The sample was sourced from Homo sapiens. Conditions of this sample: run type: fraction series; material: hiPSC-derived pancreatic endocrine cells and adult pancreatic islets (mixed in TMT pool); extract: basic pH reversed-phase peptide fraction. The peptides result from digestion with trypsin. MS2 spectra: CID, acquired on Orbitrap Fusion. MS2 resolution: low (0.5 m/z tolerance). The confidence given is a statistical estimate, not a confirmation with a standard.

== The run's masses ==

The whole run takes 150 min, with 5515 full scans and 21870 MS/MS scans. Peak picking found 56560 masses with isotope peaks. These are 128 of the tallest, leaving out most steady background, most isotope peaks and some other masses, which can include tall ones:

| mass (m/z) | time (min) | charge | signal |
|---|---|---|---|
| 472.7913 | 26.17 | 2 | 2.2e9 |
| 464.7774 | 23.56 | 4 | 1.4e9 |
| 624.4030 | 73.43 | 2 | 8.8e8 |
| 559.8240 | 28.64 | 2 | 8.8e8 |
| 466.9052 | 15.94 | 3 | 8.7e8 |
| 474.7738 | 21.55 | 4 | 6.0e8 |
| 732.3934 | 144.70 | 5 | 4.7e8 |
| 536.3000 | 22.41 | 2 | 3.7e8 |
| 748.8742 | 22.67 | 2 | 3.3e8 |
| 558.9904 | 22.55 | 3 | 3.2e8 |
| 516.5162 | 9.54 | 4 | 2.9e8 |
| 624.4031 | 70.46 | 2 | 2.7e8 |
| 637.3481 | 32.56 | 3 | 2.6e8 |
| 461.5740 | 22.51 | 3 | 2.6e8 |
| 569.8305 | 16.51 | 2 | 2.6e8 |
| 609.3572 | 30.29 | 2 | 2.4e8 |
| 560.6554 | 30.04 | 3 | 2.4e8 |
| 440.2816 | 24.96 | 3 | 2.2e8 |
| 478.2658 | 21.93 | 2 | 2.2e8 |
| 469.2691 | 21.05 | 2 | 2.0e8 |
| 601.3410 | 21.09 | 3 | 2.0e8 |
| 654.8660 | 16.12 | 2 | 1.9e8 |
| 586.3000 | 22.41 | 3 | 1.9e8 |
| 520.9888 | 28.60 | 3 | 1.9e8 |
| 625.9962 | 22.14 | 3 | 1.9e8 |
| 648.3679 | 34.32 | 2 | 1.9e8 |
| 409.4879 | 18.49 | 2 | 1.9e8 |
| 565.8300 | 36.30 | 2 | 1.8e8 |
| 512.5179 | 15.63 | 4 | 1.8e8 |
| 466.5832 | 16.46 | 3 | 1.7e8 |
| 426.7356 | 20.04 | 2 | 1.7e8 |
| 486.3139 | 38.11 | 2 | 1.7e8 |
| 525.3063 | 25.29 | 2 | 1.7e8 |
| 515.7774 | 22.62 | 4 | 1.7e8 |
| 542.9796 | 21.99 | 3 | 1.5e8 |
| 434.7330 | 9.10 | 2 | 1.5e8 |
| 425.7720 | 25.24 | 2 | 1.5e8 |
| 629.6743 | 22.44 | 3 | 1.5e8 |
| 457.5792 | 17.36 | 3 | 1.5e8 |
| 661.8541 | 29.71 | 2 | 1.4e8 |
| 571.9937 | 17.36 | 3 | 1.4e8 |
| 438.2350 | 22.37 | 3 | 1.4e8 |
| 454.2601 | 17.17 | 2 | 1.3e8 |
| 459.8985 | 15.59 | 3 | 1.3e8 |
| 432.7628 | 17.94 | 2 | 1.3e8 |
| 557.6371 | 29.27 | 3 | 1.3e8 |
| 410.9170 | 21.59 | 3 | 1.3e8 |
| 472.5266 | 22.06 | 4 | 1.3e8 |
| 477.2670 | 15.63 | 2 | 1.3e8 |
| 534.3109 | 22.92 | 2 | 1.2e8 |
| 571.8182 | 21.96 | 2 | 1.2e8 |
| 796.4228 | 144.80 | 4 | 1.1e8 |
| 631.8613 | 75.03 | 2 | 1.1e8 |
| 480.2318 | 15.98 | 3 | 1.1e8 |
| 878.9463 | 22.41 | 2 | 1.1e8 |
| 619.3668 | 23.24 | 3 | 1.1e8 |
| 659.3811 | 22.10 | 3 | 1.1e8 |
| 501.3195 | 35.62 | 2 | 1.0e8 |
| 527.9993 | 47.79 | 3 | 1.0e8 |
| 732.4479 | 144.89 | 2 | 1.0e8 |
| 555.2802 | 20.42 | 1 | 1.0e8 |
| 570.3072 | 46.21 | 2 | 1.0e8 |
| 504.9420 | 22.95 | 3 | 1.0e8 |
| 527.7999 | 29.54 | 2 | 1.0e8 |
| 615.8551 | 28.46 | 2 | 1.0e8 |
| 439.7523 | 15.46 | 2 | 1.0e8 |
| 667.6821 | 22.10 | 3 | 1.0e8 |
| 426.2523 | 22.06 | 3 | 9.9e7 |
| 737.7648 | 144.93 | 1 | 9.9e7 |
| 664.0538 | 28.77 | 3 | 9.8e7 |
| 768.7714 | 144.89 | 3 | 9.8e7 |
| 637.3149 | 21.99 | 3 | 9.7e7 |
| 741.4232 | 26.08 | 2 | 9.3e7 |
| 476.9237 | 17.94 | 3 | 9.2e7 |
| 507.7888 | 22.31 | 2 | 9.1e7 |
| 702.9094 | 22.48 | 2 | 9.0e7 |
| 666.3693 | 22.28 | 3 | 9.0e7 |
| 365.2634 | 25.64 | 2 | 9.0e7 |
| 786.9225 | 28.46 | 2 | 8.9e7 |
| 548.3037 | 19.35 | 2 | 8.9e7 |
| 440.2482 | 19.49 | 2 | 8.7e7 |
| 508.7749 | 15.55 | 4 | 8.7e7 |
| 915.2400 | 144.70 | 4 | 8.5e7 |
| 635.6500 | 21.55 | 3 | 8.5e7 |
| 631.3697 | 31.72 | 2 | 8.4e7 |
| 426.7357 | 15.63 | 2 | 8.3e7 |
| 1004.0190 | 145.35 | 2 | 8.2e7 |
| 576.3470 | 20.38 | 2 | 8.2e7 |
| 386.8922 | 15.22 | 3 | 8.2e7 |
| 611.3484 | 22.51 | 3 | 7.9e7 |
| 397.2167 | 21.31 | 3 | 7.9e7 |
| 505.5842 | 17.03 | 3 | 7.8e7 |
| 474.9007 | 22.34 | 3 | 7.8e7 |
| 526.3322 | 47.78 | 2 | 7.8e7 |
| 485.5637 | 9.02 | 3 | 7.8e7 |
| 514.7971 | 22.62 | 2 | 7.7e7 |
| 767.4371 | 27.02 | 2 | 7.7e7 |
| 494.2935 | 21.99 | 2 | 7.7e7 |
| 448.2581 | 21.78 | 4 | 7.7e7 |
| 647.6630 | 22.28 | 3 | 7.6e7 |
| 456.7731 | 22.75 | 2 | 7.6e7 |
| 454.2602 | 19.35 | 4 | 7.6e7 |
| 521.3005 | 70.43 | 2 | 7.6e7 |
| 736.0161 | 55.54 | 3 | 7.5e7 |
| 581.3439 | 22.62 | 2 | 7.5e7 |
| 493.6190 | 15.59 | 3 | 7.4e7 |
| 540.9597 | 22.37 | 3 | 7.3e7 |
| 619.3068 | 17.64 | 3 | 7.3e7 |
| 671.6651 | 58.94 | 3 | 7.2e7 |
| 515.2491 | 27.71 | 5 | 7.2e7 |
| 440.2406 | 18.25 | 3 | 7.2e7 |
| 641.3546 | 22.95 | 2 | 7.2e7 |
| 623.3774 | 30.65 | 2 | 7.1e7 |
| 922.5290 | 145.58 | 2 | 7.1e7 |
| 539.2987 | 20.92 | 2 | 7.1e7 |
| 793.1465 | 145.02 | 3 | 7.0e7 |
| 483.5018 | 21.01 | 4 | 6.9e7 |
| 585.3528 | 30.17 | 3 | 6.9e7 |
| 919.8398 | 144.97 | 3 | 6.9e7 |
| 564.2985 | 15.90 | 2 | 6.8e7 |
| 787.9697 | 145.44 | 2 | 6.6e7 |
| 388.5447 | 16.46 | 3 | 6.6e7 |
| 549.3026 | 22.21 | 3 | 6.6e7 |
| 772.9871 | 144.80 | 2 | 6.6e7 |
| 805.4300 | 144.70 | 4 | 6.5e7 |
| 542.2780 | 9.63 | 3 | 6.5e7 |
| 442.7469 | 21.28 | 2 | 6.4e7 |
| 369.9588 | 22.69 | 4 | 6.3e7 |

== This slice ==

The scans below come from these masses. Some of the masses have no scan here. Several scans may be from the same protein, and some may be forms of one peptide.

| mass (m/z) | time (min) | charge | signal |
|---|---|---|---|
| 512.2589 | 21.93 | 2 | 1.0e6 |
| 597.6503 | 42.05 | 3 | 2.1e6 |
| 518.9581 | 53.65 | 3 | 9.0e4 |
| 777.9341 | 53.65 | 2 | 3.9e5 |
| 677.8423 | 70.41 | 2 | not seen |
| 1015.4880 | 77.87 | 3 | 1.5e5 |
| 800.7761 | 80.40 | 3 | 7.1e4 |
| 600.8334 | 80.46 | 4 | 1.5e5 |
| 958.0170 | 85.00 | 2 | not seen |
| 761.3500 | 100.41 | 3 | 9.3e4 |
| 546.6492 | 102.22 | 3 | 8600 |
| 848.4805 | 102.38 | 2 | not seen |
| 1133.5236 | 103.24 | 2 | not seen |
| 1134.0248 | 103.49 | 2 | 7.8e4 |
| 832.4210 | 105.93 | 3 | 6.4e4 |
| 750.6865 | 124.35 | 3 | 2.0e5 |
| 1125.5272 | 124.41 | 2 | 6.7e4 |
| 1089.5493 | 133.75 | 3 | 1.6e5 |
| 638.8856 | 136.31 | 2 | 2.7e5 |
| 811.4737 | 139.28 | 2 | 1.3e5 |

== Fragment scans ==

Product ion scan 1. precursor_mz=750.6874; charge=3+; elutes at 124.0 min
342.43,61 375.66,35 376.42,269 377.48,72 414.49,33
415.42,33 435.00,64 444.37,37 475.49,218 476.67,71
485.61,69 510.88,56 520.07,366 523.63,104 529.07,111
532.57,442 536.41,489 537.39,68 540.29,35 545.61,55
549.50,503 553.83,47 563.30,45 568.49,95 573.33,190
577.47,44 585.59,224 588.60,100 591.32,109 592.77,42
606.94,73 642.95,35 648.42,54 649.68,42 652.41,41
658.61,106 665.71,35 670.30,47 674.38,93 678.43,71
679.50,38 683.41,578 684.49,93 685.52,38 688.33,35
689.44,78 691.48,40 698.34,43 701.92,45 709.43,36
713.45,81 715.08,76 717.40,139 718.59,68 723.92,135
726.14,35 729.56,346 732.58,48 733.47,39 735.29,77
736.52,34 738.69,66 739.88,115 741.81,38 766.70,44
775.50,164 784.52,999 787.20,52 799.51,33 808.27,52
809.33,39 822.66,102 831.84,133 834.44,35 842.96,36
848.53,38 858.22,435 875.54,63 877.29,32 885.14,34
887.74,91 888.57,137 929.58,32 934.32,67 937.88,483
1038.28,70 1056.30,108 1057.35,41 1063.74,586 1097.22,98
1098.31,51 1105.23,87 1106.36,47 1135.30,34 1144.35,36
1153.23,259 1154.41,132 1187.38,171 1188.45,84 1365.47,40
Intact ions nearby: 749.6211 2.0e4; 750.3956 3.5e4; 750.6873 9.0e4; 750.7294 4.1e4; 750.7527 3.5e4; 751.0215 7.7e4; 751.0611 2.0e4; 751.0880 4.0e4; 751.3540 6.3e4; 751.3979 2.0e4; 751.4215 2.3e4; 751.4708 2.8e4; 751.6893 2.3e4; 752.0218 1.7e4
Proposed sequence: [+229.1629]-DVFSGSDTDPDMAFC[+57.0215]K[+229.1629]
Conf.: confident
Ions assigned:
  376.42 y1+
  536.41 y2+
  683.41 y3+
  549.50 y7++
  606.94 y8++
  715.08 y10++
  444.37 b2+
  591.32 b3+
  678.43 b4+
  822.66 b6+
  520.07 b8++
  784.52 b13++
  858.22 b14++
  937.88 b15++
  573.33 b3-H2O+
  717.40 b5-H2O+
  568.49 b9-H2O++
  674.38 b11-H2O++
  739.88 b12-H2O++
  775.50 b13-H2O++
  377.48 y1+ 13C
  537.39 y2+ 13C
  679.50 b4+ 13C
  684.49 y3+ 13C
  718.59 b5-H2O+ 13C

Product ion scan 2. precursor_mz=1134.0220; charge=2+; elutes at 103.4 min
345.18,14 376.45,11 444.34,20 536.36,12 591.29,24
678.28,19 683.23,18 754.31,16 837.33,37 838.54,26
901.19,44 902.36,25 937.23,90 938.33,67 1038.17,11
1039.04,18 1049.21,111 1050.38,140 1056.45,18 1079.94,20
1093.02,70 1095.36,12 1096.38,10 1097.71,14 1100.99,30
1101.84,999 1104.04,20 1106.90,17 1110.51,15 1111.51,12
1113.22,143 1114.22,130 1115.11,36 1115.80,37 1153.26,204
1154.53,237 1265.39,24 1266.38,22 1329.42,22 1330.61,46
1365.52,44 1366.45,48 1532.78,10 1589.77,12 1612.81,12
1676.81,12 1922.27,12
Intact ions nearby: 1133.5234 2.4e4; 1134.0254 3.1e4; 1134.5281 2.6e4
Proposed sequence: [+229.1629]-DVFSGSDTDPDM[+15.9949]AFC[+57.0215]K[+229.1629] isolated at M+1
Conf.: confident
Ions assigned:
  683.23 y3+
  754.31 y4+
  901.19 y5+
  1113.22 y7+
  1329.42 y9+
  591.29 b3+
  937.23 b7+
  1153.26 b9+
  1365.52 b11+
  902.36 y5+ 13C
  938.33 b7+ 13C

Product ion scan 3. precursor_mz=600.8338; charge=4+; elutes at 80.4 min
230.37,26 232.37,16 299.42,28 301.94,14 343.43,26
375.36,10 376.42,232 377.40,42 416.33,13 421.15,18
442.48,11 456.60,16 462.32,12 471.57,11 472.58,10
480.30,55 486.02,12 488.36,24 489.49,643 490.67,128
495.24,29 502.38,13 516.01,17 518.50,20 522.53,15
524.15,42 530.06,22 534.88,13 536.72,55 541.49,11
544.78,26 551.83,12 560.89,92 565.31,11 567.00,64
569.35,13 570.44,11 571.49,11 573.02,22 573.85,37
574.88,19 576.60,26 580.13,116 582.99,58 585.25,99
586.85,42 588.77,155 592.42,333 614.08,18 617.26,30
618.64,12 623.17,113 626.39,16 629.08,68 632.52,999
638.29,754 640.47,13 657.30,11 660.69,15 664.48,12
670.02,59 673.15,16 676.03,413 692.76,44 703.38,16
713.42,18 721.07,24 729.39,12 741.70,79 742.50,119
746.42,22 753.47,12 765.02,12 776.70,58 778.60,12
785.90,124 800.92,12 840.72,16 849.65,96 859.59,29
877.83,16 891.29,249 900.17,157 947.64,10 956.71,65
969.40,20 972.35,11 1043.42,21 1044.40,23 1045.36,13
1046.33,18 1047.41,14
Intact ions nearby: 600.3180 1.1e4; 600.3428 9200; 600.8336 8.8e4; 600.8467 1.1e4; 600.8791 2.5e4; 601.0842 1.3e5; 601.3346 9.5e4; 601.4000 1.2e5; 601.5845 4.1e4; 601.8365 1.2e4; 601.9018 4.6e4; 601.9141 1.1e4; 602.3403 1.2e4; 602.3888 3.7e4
Proposed sequence: [+229.1629]-HIGVGM[+15.9949]YQHDVSQTLLK[+229.1629]
Conf.: confident
Ions assigned:
  376.42 y1+
  489.49 y2+
  480.30 b2+
  849.65 b13++
  900.17 b14++
  956.71 b15++
  638.29 b15+++
  676.03 b16+++
  891.29 b14-H2O++ or b14-NH3++
  377.40 y1+ 13C
  490.67 y2+ 13C

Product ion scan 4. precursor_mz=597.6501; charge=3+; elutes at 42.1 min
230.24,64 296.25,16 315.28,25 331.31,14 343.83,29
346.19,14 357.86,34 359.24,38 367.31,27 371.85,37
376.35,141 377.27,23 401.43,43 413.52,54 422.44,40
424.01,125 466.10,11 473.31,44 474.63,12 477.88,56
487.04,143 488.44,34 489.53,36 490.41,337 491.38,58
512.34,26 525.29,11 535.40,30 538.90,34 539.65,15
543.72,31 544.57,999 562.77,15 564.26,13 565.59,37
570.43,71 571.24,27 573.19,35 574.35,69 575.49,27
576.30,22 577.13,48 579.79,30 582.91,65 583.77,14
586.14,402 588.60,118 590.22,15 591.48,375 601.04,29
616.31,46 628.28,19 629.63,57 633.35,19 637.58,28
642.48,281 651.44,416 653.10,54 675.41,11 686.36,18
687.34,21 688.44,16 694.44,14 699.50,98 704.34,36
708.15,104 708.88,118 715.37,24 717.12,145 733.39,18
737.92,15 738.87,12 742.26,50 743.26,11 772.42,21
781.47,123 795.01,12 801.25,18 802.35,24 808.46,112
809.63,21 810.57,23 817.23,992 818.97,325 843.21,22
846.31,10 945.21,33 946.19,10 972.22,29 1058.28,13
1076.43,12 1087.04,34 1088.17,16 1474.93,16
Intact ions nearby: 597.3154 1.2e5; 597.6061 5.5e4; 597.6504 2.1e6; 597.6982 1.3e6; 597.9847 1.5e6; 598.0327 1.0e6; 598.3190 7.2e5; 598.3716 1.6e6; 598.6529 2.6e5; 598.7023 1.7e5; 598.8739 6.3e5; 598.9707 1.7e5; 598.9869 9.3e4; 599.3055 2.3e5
Proposed sequence: [+229.1629]-HM[+15.9949]DITEDLTNK[+229.1629]
Conf.: confident
Ions assigned:
  376.35 y1+
  490.41 y2+
  591.48 y3+
  367.31 b1+
  315.28 b3++
  742.26 b4+
  371.85 b4++
  422.44 b5++
  487.04 b6++
  544.57 b7++
  601.04 b8++
  651.44 b9++
  708.15 b10++
  642.48 b9-H2O++
  699.50 b10-H2O++
  377.27 y1+ 13C
  491.38 y2+ 13C
  743.26 b4+ 13C

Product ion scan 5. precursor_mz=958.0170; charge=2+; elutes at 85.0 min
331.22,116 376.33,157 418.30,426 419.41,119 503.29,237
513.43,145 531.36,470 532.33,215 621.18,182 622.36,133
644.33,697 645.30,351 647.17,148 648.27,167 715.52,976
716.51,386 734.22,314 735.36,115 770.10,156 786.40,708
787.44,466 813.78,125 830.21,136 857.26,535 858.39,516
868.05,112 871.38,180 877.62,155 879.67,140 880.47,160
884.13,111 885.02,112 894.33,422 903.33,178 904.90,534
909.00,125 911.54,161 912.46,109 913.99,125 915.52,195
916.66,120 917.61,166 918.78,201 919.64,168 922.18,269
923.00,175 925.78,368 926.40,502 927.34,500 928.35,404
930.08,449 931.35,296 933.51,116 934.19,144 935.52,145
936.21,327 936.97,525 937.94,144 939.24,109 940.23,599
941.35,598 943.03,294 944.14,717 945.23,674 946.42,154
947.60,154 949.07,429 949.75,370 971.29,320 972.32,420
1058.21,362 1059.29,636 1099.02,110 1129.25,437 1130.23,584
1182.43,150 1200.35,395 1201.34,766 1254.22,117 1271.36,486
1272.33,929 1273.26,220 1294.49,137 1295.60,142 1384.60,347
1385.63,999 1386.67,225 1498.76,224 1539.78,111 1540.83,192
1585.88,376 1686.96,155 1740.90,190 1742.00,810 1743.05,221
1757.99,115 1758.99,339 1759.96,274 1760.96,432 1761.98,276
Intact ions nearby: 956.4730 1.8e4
Proposed sequence: [+229.1629]-TSILAAANPISGHYDR
Conf.: confident
Ions assigned:
  647.17 y5+
  734.22 y6+
  944.14 y8+
  1058.21 y9+
  1129.25 y10+
  1200.35 y11+
  1271.36 y12+
  1384.60 y13+
  331.22 b1+
  418.30 b2+
  531.36 b3+
  644.33 b4+
  715.52 b5+
  786.40 b6+
  857.26 b7+
  971.29 b8+
  1740.90 b15+
  830.21 y7-NH3+
  1182.43 y11-H2O+
  503.29 a3+
  949.07 p-H2O++
  419.41 b2+ 13C
  532.33 b3+ 13C
  645.30 b4+ 13C
  716.51 b5+ 13C
  735.36 y6+ 13C
  787.44 b6+ 13C

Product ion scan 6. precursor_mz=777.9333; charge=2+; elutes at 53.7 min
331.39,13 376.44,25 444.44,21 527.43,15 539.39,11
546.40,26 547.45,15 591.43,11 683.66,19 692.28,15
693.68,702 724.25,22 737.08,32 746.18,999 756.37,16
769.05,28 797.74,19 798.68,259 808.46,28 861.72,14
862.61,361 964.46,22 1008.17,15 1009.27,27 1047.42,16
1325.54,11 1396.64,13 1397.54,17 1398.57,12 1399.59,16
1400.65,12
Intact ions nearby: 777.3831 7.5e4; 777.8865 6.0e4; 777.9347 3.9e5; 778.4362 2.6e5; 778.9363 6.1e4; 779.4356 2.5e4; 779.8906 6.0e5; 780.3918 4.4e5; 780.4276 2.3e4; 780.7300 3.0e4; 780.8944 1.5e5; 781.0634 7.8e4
Proposed sequence: [+229.1629]-TLM[+15.9949]GVDPGYK[+229.1629]
Conf.: confident
Ions assigned:
  376.44 y1+
  693.68 y4+
  808.46 y5+
  964.46 y7+
  444.44 b2+
  862.61 b6+
  769.05 p-H2O++

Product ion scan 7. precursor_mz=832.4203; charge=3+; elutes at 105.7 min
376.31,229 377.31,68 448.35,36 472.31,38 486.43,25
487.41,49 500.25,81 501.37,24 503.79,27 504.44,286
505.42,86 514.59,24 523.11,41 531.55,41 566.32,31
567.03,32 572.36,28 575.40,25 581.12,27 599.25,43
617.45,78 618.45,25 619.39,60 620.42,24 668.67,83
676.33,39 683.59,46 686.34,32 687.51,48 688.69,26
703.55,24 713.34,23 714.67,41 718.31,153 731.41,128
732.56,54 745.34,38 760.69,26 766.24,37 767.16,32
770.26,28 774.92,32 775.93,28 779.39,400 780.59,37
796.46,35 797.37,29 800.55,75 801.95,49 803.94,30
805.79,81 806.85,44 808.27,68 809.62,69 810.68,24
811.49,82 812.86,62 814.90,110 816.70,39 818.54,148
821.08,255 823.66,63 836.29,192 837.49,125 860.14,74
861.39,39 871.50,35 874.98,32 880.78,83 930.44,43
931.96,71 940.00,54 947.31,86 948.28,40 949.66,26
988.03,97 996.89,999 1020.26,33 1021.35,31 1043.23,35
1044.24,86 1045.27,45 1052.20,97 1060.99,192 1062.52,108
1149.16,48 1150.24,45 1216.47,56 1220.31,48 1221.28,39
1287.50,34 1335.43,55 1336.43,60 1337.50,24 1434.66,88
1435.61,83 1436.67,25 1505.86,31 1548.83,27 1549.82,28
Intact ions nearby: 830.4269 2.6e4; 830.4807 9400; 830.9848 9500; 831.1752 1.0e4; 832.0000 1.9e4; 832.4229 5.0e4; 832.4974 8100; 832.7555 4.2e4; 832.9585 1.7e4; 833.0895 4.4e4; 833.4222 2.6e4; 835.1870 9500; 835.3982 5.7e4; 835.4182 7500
Proposed sequence: [+229.1629]-ELFGC[+57.0215]PSEADVNSENLQK[+229.1629]
Conf.: confident
Ions assigned:
  376.31 y1+
  504.44 y2+
  617.45 y3+
  731.41 y4+
  947.31 y6+
  472.31 b2+
  619.39 b3+
  676.33 b4+
  836.29 b5+
  1335.43 b10+
  668.67 b10++
  1434.66 b11+
  718.31 b11++
  1548.83 b12+
  818.54 b13++
  996.89 b16++
  377.31 y1+ 13C
  505.42 y2+ 13C
  618.45 y3+ 13C
  620.42 b3+ 13C
  732.56 y4+ 13C
  837.49 b5+ 13C
  948.28 y6+ 13C
  1435.61 b11+ 13C
  1549.82 b12+ 13C

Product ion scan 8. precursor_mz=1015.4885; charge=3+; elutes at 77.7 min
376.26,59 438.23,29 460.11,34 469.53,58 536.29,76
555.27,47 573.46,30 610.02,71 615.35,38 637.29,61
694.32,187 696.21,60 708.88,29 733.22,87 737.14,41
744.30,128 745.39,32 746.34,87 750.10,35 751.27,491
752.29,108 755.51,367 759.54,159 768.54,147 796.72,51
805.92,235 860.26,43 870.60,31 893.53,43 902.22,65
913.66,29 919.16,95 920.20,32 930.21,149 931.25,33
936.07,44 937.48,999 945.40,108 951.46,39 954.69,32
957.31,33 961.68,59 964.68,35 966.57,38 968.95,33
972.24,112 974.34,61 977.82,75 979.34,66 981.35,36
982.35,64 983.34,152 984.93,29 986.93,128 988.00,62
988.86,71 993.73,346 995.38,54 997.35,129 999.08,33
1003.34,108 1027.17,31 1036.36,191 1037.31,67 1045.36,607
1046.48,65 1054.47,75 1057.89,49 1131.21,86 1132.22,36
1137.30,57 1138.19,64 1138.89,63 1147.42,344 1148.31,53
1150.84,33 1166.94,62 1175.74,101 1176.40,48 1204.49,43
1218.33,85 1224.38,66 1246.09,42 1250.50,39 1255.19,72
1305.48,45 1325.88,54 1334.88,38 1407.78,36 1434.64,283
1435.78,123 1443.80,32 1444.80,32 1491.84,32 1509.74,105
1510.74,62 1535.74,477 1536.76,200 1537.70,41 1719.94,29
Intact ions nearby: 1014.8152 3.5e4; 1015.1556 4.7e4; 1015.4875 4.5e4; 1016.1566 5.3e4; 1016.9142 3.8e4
Proposed sequence: [+229.1629]-ASNLEGESNSSETPSTSTVWGGTC[+57.0215]K[+229.1629]
Conf.: confident
Ions assigned:
  536.29 y2+
  637.29 y3+
  694.32 y4+
  751.27 y5+
  937.48 y6+
  1036.36 y7+
  1509.74 y12+
  755.51 y12++
  805.92 y13++
  870.60 y14++
  615.35 b4+
  744.30 b5+
  930.21 b7+
  1218.33 b10+
  1305.48 b11+
  1434.64 b12+
  1535.74 b13+
  768.54 b13++
  1054.47 b19++
  1147.42 b20++
  1175.74 b21++
  1255.19 b23++
  733.22 y5-H2O+
  746.34 y12-H2O++
  759.54 b13-H2O++
  945.40 b17-H2O++
  1045.36 b19-H2O++
  745.39 b5+ 13C
  752.29 y5+ 13C
  931.25 b7+ 13C
  1037.31 y7+ 13C
  1435.78 b12+ 13C
  1510.74 y12+ 13C
  1536.76 b13+ 13C

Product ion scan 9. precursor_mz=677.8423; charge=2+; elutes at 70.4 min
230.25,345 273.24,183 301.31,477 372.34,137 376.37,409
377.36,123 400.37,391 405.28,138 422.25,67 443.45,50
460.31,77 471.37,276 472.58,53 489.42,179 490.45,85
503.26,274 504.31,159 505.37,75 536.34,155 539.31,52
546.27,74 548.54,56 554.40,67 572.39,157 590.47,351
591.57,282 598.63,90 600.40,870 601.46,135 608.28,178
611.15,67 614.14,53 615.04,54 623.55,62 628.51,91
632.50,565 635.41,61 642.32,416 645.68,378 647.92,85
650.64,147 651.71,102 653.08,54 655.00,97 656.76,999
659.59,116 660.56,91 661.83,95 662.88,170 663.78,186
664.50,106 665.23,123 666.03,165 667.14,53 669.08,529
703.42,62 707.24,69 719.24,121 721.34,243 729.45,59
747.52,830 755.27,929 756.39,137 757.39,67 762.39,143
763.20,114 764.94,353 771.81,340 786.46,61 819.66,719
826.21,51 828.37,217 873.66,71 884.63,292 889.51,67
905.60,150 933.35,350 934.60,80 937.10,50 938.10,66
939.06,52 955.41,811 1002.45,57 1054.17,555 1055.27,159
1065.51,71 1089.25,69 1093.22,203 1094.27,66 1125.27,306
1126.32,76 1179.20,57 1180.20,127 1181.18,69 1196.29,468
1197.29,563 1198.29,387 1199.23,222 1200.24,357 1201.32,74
Proposed sequence: [+229.1629]-AVAEFWC[+57.0215]SR
Conf.: confident
Ions assigned:
  422.25 y3+
  608.28 y4+
  755.27 y5+
  884.63 y6+
  955.41 y7+
  301.31 b1+
  400.37 b2+
  471.37 b3+
  600.40 b4+
  747.52 b5+
  933.35 b6+
  405.28 y3-NH3+
  729.45 b5-H2O+
  273.24 a1+
  372.34 a2+
  443.45 a3+
  669.08 p-H2O++
  601.46 b4+ 13C
  756.39 y5+ 13C

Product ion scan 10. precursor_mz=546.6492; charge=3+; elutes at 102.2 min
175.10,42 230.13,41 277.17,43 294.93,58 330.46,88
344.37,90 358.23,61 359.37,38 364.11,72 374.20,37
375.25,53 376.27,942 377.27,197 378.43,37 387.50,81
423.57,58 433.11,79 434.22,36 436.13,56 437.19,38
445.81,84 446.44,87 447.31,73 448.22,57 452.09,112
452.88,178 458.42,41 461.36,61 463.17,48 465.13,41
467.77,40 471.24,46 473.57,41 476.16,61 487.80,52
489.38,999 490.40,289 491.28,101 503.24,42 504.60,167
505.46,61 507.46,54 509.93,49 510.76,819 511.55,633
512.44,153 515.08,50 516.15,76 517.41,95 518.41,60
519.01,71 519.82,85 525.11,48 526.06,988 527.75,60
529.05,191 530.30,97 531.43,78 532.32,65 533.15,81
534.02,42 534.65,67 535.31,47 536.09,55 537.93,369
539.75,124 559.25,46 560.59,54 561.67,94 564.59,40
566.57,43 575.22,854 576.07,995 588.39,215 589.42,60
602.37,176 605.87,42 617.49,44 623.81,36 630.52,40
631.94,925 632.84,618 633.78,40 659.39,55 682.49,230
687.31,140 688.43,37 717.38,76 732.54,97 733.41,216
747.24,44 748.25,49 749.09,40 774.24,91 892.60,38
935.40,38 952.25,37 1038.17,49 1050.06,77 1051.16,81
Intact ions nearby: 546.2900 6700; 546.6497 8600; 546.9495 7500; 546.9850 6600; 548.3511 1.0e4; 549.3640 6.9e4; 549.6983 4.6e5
Proposed sequence: [+229.1629]-NM[+15.9949]PVSFEVIK[+229.1629]
Conf.: confident
Ions assigned:
  376.27 y1+
  489.38 y2+
  588.39 y3+
  687.31 b4+
  575.22 b8++
  631.94 b9++
  358.23 y1-H2O+
  344.37 b1+ or b4++
  526.06 y7++ or b7++
  377.27 y1+ 13C
  490.40 y2+ 13C
  589.42 y3+ 13C
  688.43 b4+ 13C

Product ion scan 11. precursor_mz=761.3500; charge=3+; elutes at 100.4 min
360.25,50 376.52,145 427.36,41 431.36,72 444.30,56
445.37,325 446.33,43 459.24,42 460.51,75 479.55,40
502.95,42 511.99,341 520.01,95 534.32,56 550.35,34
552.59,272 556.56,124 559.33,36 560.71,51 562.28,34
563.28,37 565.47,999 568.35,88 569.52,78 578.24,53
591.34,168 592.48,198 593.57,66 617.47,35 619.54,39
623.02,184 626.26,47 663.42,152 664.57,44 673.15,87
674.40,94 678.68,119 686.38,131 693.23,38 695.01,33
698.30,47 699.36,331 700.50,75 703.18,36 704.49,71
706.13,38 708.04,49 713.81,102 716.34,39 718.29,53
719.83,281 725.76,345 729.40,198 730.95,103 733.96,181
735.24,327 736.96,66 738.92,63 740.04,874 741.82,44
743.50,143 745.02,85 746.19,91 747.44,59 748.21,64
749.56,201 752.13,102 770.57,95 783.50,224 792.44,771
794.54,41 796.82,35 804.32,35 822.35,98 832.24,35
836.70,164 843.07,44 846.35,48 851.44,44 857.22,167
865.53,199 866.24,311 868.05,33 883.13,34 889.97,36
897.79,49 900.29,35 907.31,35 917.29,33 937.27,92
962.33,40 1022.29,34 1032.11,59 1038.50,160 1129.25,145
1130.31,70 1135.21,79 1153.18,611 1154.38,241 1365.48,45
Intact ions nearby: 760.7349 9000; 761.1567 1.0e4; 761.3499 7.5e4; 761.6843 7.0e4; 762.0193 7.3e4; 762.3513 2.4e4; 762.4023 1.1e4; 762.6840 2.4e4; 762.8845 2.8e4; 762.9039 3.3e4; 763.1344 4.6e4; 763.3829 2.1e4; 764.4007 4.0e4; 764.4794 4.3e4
Against scan 1, the neutral mass is about 31.99 Da heavier. The peaks in common include scan 1's b2+, b3+, b6+ and b8++. Shifted by that mass, divided by the ion's charge: that scan's y7++ to 565.47, y8++ to 623.02, y10++ to 730.95.
Proposed sequence: [+229.1629]-DVFSGSDTDPDM[+31.9898]AFC[+57.0215]K[+229.1629]
Conf.: probable
Ions assigned:
  917.29 y5+
  1129.25 y7+
  565.47 y7++
  623.02 y8++
  673.15 y9++
  730.95 y10++
  846.35 y13++
  444.30 b2+
  591.34 b3+
  735.24 b5+
  822.35 b6+
  937.27 b7+
  1038.50 b8+
  520.01 b8++
  1365.48 b11+
  804.32 b6-H2O+
  568.35 b9-H2O++
  674.40 b11-H2O++
  563.28 a3+
  1130.31 y7+ 13C

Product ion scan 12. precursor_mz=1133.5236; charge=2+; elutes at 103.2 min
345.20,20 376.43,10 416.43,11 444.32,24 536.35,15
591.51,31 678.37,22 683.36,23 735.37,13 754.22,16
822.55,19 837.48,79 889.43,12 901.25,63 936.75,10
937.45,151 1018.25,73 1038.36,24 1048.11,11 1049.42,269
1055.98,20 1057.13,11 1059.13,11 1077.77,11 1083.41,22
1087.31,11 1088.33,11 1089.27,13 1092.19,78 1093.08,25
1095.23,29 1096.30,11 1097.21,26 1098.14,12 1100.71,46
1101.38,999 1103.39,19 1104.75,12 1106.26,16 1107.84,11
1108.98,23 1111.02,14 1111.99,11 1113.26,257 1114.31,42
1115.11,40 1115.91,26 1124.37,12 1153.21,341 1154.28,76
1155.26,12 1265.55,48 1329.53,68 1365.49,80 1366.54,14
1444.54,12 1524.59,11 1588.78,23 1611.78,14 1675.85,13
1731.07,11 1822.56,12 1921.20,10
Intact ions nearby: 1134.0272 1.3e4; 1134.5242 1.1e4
Compared with scan 1, this peptide measures about 15.99 Da heavier. The peaks in common include that scan's b2+, b3+, b4+ and y3+.
Proposed sequence: [+229.1629]-DVFSGSDTDPDM[+15.9949]AFC[+57.0215]K[+229.1629]
Conf.: confident
Ions assigned:
  683.36 y3+
  901.25 y5+
  1113.26 y7+
  1329.53 y9+
  1588.78 y12+
  444.32 b2+
  591.51 b3+
  678.37 b4+
  937.45 b7+
  1038.36 b8+
  1153.21 b9+
  1365.49 b11+
  1114.31 y7+ 13C
  1154.28 b9+ 13C
  1366.54 b11+ 13C

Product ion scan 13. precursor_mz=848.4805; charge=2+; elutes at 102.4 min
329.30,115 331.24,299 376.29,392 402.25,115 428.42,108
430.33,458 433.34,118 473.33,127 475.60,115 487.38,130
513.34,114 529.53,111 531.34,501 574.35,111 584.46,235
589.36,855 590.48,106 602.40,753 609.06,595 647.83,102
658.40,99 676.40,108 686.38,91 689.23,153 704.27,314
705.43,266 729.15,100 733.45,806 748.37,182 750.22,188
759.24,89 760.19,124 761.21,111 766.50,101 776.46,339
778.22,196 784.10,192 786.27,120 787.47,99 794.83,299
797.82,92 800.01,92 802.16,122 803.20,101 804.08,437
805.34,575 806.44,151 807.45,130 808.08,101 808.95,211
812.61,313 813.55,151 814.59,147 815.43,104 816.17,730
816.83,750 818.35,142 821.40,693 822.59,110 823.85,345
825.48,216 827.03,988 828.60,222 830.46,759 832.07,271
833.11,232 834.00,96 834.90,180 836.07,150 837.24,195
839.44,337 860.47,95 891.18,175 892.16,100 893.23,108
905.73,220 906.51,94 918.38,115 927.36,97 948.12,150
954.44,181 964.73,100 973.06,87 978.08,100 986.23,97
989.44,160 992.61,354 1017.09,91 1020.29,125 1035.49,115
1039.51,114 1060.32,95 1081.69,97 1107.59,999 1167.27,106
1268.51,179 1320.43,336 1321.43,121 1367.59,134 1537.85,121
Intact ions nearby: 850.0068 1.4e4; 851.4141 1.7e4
Proposed sequence: [+229.1629]-VLM[+15.9949]LNSNM[+15.9949]VGK[+229.1629]
Conf.: possible
Could also be: [+229.1629]-GTASMTLGC[+57.0215]LVK[+229.1629] - unlikely
The fragments do not clearly separate these candidates.
Ions assigned under the best match:
  376.29 y1+
  433.34 y2+
  1107.59 y8+
  1367.59 y10+
  329.30 b1+
  589.36 b3+
  839.44 p-H2O++
  590.48 b3+ 13C

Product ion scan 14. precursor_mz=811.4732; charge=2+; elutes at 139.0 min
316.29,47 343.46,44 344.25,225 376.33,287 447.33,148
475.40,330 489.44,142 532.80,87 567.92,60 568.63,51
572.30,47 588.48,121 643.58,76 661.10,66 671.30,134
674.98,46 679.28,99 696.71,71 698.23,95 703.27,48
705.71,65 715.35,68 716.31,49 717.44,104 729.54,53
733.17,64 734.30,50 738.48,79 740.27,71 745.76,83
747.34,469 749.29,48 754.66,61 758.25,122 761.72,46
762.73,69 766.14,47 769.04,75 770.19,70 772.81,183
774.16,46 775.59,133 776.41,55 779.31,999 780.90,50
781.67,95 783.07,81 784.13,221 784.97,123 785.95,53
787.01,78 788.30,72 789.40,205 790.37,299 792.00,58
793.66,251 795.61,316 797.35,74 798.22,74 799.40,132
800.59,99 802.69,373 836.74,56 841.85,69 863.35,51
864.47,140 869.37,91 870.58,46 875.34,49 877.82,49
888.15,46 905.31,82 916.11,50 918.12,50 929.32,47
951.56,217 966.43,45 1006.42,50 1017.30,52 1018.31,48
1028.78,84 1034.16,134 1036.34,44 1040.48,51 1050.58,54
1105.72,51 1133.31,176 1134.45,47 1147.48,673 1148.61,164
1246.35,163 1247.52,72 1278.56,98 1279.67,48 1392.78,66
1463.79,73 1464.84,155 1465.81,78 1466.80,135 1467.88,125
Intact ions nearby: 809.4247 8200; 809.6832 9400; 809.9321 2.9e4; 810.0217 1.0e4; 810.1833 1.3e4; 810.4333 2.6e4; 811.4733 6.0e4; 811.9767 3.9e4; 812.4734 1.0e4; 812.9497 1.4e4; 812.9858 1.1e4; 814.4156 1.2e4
Relative to scan 10, this peptide measures about 15.99 Da lighter. Recurring here: that scan's y1+, y2+ and y3+. Shifted by that mass: that scan's b4+ to 671.30.
Proposed sequence: [+229.1629]-NMPVSFEVIK[+229.1629]
Conf.: confident
Ions assigned:
  376.33 y1+
  489.44 y2+
  588.48 y3+
  717.44 y4+
  864.47 y5+
  951.56 y6+
  1050.58 y7+
  1147.48 y8+
  1278.56 y9+
  344.25 b1+
  475.40 b2+
  572.30 b3+
  671.30 b4+
  758.25 b5+
  905.31 b6+
  1133.31 b8+
  740.27 b5-H2O+
  316.29 a1+
  447.33 a2+
  802.69 p-H2O++
  1134.45 b8+ 13C
  1148.61 y8+ 13C
  1279.67 y9+ 13C

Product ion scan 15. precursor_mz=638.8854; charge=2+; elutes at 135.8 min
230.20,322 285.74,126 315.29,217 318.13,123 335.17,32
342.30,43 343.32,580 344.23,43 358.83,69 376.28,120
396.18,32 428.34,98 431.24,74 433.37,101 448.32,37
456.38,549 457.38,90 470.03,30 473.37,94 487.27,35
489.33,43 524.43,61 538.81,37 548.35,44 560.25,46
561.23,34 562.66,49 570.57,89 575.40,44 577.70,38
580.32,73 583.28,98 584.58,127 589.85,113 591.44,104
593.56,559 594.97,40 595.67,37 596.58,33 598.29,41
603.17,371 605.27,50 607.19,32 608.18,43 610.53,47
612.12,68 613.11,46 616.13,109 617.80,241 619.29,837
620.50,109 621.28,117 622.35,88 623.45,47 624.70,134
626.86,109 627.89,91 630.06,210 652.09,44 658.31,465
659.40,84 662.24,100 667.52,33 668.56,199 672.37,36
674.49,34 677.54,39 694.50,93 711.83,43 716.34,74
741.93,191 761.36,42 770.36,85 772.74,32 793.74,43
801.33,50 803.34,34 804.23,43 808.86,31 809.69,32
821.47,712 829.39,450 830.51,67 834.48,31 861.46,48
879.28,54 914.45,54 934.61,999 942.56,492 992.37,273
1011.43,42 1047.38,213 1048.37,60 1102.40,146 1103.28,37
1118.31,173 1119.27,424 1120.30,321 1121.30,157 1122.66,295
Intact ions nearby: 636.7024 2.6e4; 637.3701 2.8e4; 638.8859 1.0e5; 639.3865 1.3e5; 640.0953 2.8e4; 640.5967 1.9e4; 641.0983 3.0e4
Proposed sequence: [+229.1629]-LIYPLLC[+57.0215]R
Conf.: confident
Ions assigned:
  335.17 y2+
  448.32 y3+
  658.31 y5+
  821.47 y6+
  934.61 y7+
  343.32 b1+
  456.38 b2+
  619.29 b3+
  716.34 b4+
  829.39 b5+
  942.56 b6+
  1102.40 b7+
  318.13 y2-NH3+
  431.24 y3-NH3+
  315.29 a1+
  428.34 a2+
  591.44 a3+
  630.06 p-H2O++
  457.38 b2+ 13C
  659.40 y5+ 13C
  830.51 b5+ 13C
  1103.28 b7+ 13C

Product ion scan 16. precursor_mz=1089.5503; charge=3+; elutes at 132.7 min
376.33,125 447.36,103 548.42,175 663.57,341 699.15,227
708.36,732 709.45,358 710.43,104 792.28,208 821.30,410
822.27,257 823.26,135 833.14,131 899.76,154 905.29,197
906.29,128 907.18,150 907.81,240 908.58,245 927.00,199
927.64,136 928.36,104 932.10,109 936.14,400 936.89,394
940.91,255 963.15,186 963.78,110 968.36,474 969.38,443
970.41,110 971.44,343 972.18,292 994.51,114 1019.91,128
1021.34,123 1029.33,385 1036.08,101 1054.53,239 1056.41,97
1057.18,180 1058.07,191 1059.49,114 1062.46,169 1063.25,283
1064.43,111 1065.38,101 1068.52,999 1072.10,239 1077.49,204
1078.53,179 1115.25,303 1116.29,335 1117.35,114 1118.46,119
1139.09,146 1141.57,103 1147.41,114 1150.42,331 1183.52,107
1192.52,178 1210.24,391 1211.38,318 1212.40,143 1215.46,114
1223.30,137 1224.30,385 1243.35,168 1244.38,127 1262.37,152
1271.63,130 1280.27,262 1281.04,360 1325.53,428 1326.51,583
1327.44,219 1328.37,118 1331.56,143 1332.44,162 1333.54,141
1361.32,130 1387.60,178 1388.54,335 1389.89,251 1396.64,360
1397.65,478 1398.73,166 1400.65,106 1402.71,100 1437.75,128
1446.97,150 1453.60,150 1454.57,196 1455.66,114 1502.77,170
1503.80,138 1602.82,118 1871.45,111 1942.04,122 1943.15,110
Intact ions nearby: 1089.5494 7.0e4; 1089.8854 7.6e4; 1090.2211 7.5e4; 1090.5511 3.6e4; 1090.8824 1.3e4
Proposed sequence: [+229.1629]-HTGPGILSM[+15.9949]AN[+0.9840]AGPNTNGSQFFIC[+57.0215]TAK[+229.1629]
Conf.: likely
Could also be: [+229.1629]-HTGP[+15.9949]GILSMAN[+0.9840]AGPNTNGSQFFIC[+57.0215]TAK[+229.1629] - unlikely
Too few site-determining ions to place the modification firmly.
Ions assigned under the best match:
  376.33 y1+
  447.36 y2+
  548.42 y3+
  708.36 y4+
  821.30 y5+
  968.36 y6+
  1115.25 y7+
  1243.35 y8+
  1387.60 y10+
  1602.82 y12+
  907.81 y14++
  936.14 y15++
  971.44 y16++
  1029.33 y17++
  792.28 b6+
  905.29 b7+
  1325.53 b11+
  663.57 b11++
  1396.64 b12+
  1453.60 b13+
  833.14 b15++
  1150.42 b21++
  1223.30 b22++
  1280.27 b23++
  1192.52 b10-H2O+
  709.45 y4+ 13C
  822.27 y5+ 13C
  906.29 b7+ 13C
  1244.38 y8+ 13C

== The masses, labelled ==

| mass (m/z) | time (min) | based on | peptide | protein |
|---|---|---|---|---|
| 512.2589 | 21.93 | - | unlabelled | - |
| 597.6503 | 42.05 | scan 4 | [+229.1629]-HM[+15.9949]DITEDLTNK[+229.1629] | BPTF |
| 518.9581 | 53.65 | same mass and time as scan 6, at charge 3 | [+229.1629]-TLM[+15.9949]GVDPGYK[+229.1629] | SRBD1 |
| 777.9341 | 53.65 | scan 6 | [+229.1629]-TLM[+15.9949]GVDPGYK[+229.1629] | SRBD1 |
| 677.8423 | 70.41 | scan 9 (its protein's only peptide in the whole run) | [+229.1629]-AVAEFWC[+57.0215]SR | PGGHG (rests on one peptide) |
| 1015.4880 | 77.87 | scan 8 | [+229.1629]-ASNLEGESNSSETPSTSTVWGGTC[+57.0215]K[+229.1629] | SRBD1 |
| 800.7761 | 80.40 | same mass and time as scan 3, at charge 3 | [+229.1629]-HIGVGM[+15.9949]YQHDVSQTLLK[+229.1629] | SRBD1 |
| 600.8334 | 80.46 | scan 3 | [+229.1629]-HIGVGM[+15.9949]YQHDVSQTLLK[+229.1629] | SRBD1 |
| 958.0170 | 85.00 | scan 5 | [+229.1629]-TSILAAANPISGHYDR | MCM6 |
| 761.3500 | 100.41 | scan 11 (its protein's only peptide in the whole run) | [+229.1629]-DVFSGSDTDPDM[+31.9898]AFC[+57.0215]K[+229.1629] | PLOD3 (rests on one peptide) |
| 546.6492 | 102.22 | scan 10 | [+229.1629]-NM[+15.9949]PVSFEVIK[+229.1629] | STAU2 |
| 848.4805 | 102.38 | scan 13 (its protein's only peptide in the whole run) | [+229.1629]-VLM[+15.9949]LNSNM[+15.9949]VGK[+229.1629] (uncertain) | GABRG1, if the peptide is right (rests on one peptide) |
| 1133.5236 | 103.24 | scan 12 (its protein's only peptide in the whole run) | [+229.1629]-DVFSGSDTDPDM[+15.9949]AFC[+57.0215]K[+229.1629] | PLOD3 (rests on one peptide) |
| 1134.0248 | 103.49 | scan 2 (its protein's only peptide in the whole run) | [+229.1629]-DVFSGSDTDPDM[+15.9949]AFC[+57.0215]K[+229.1629] isolated at M+1 | PLOD3 (rests on one peptide) |
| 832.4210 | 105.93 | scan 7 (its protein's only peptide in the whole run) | [+229.1629]-ELFGC[+57.0215]PSEADVNSENLQK[+229.1629] | LARGE1 (rests on one peptide) |
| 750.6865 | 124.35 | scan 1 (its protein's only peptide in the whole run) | [+229.1629]-DVFSGSDTDPDMAFC[+57.0215]K[+229.1629] | PLOD3 (rests on one peptide) |
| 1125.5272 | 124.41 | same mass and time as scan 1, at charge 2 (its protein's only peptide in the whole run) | [+229.1629]-DVFSGSDTDPDMAFC[+57.0215]K[+229.1629] | PLOD3 (rests on one peptide) |
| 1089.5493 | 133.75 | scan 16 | [+229.1629]-HTGPGILSM[+15.9949]AN[+0.9840]AGPNTNGSQFFIC[+57.0215]TAK[+229.1629] (site uncertain) | PPIA |
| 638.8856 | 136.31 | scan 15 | [+229.1629]-LIYPLLC[+57.0215]R | SRBD1 |
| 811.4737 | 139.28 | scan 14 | [+229.1629]-NMPVSFEVIK[+229.1629] | STAU2 |

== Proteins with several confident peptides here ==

- Scans 3, 6, 8 and 15: 4 peptides of S1 RNA-binding domain-containing protein 1 (SRBD1, Q8N5C6). These scans cover residues 142-166, 496-503, 538-547 and 676-692 of its 995 residues.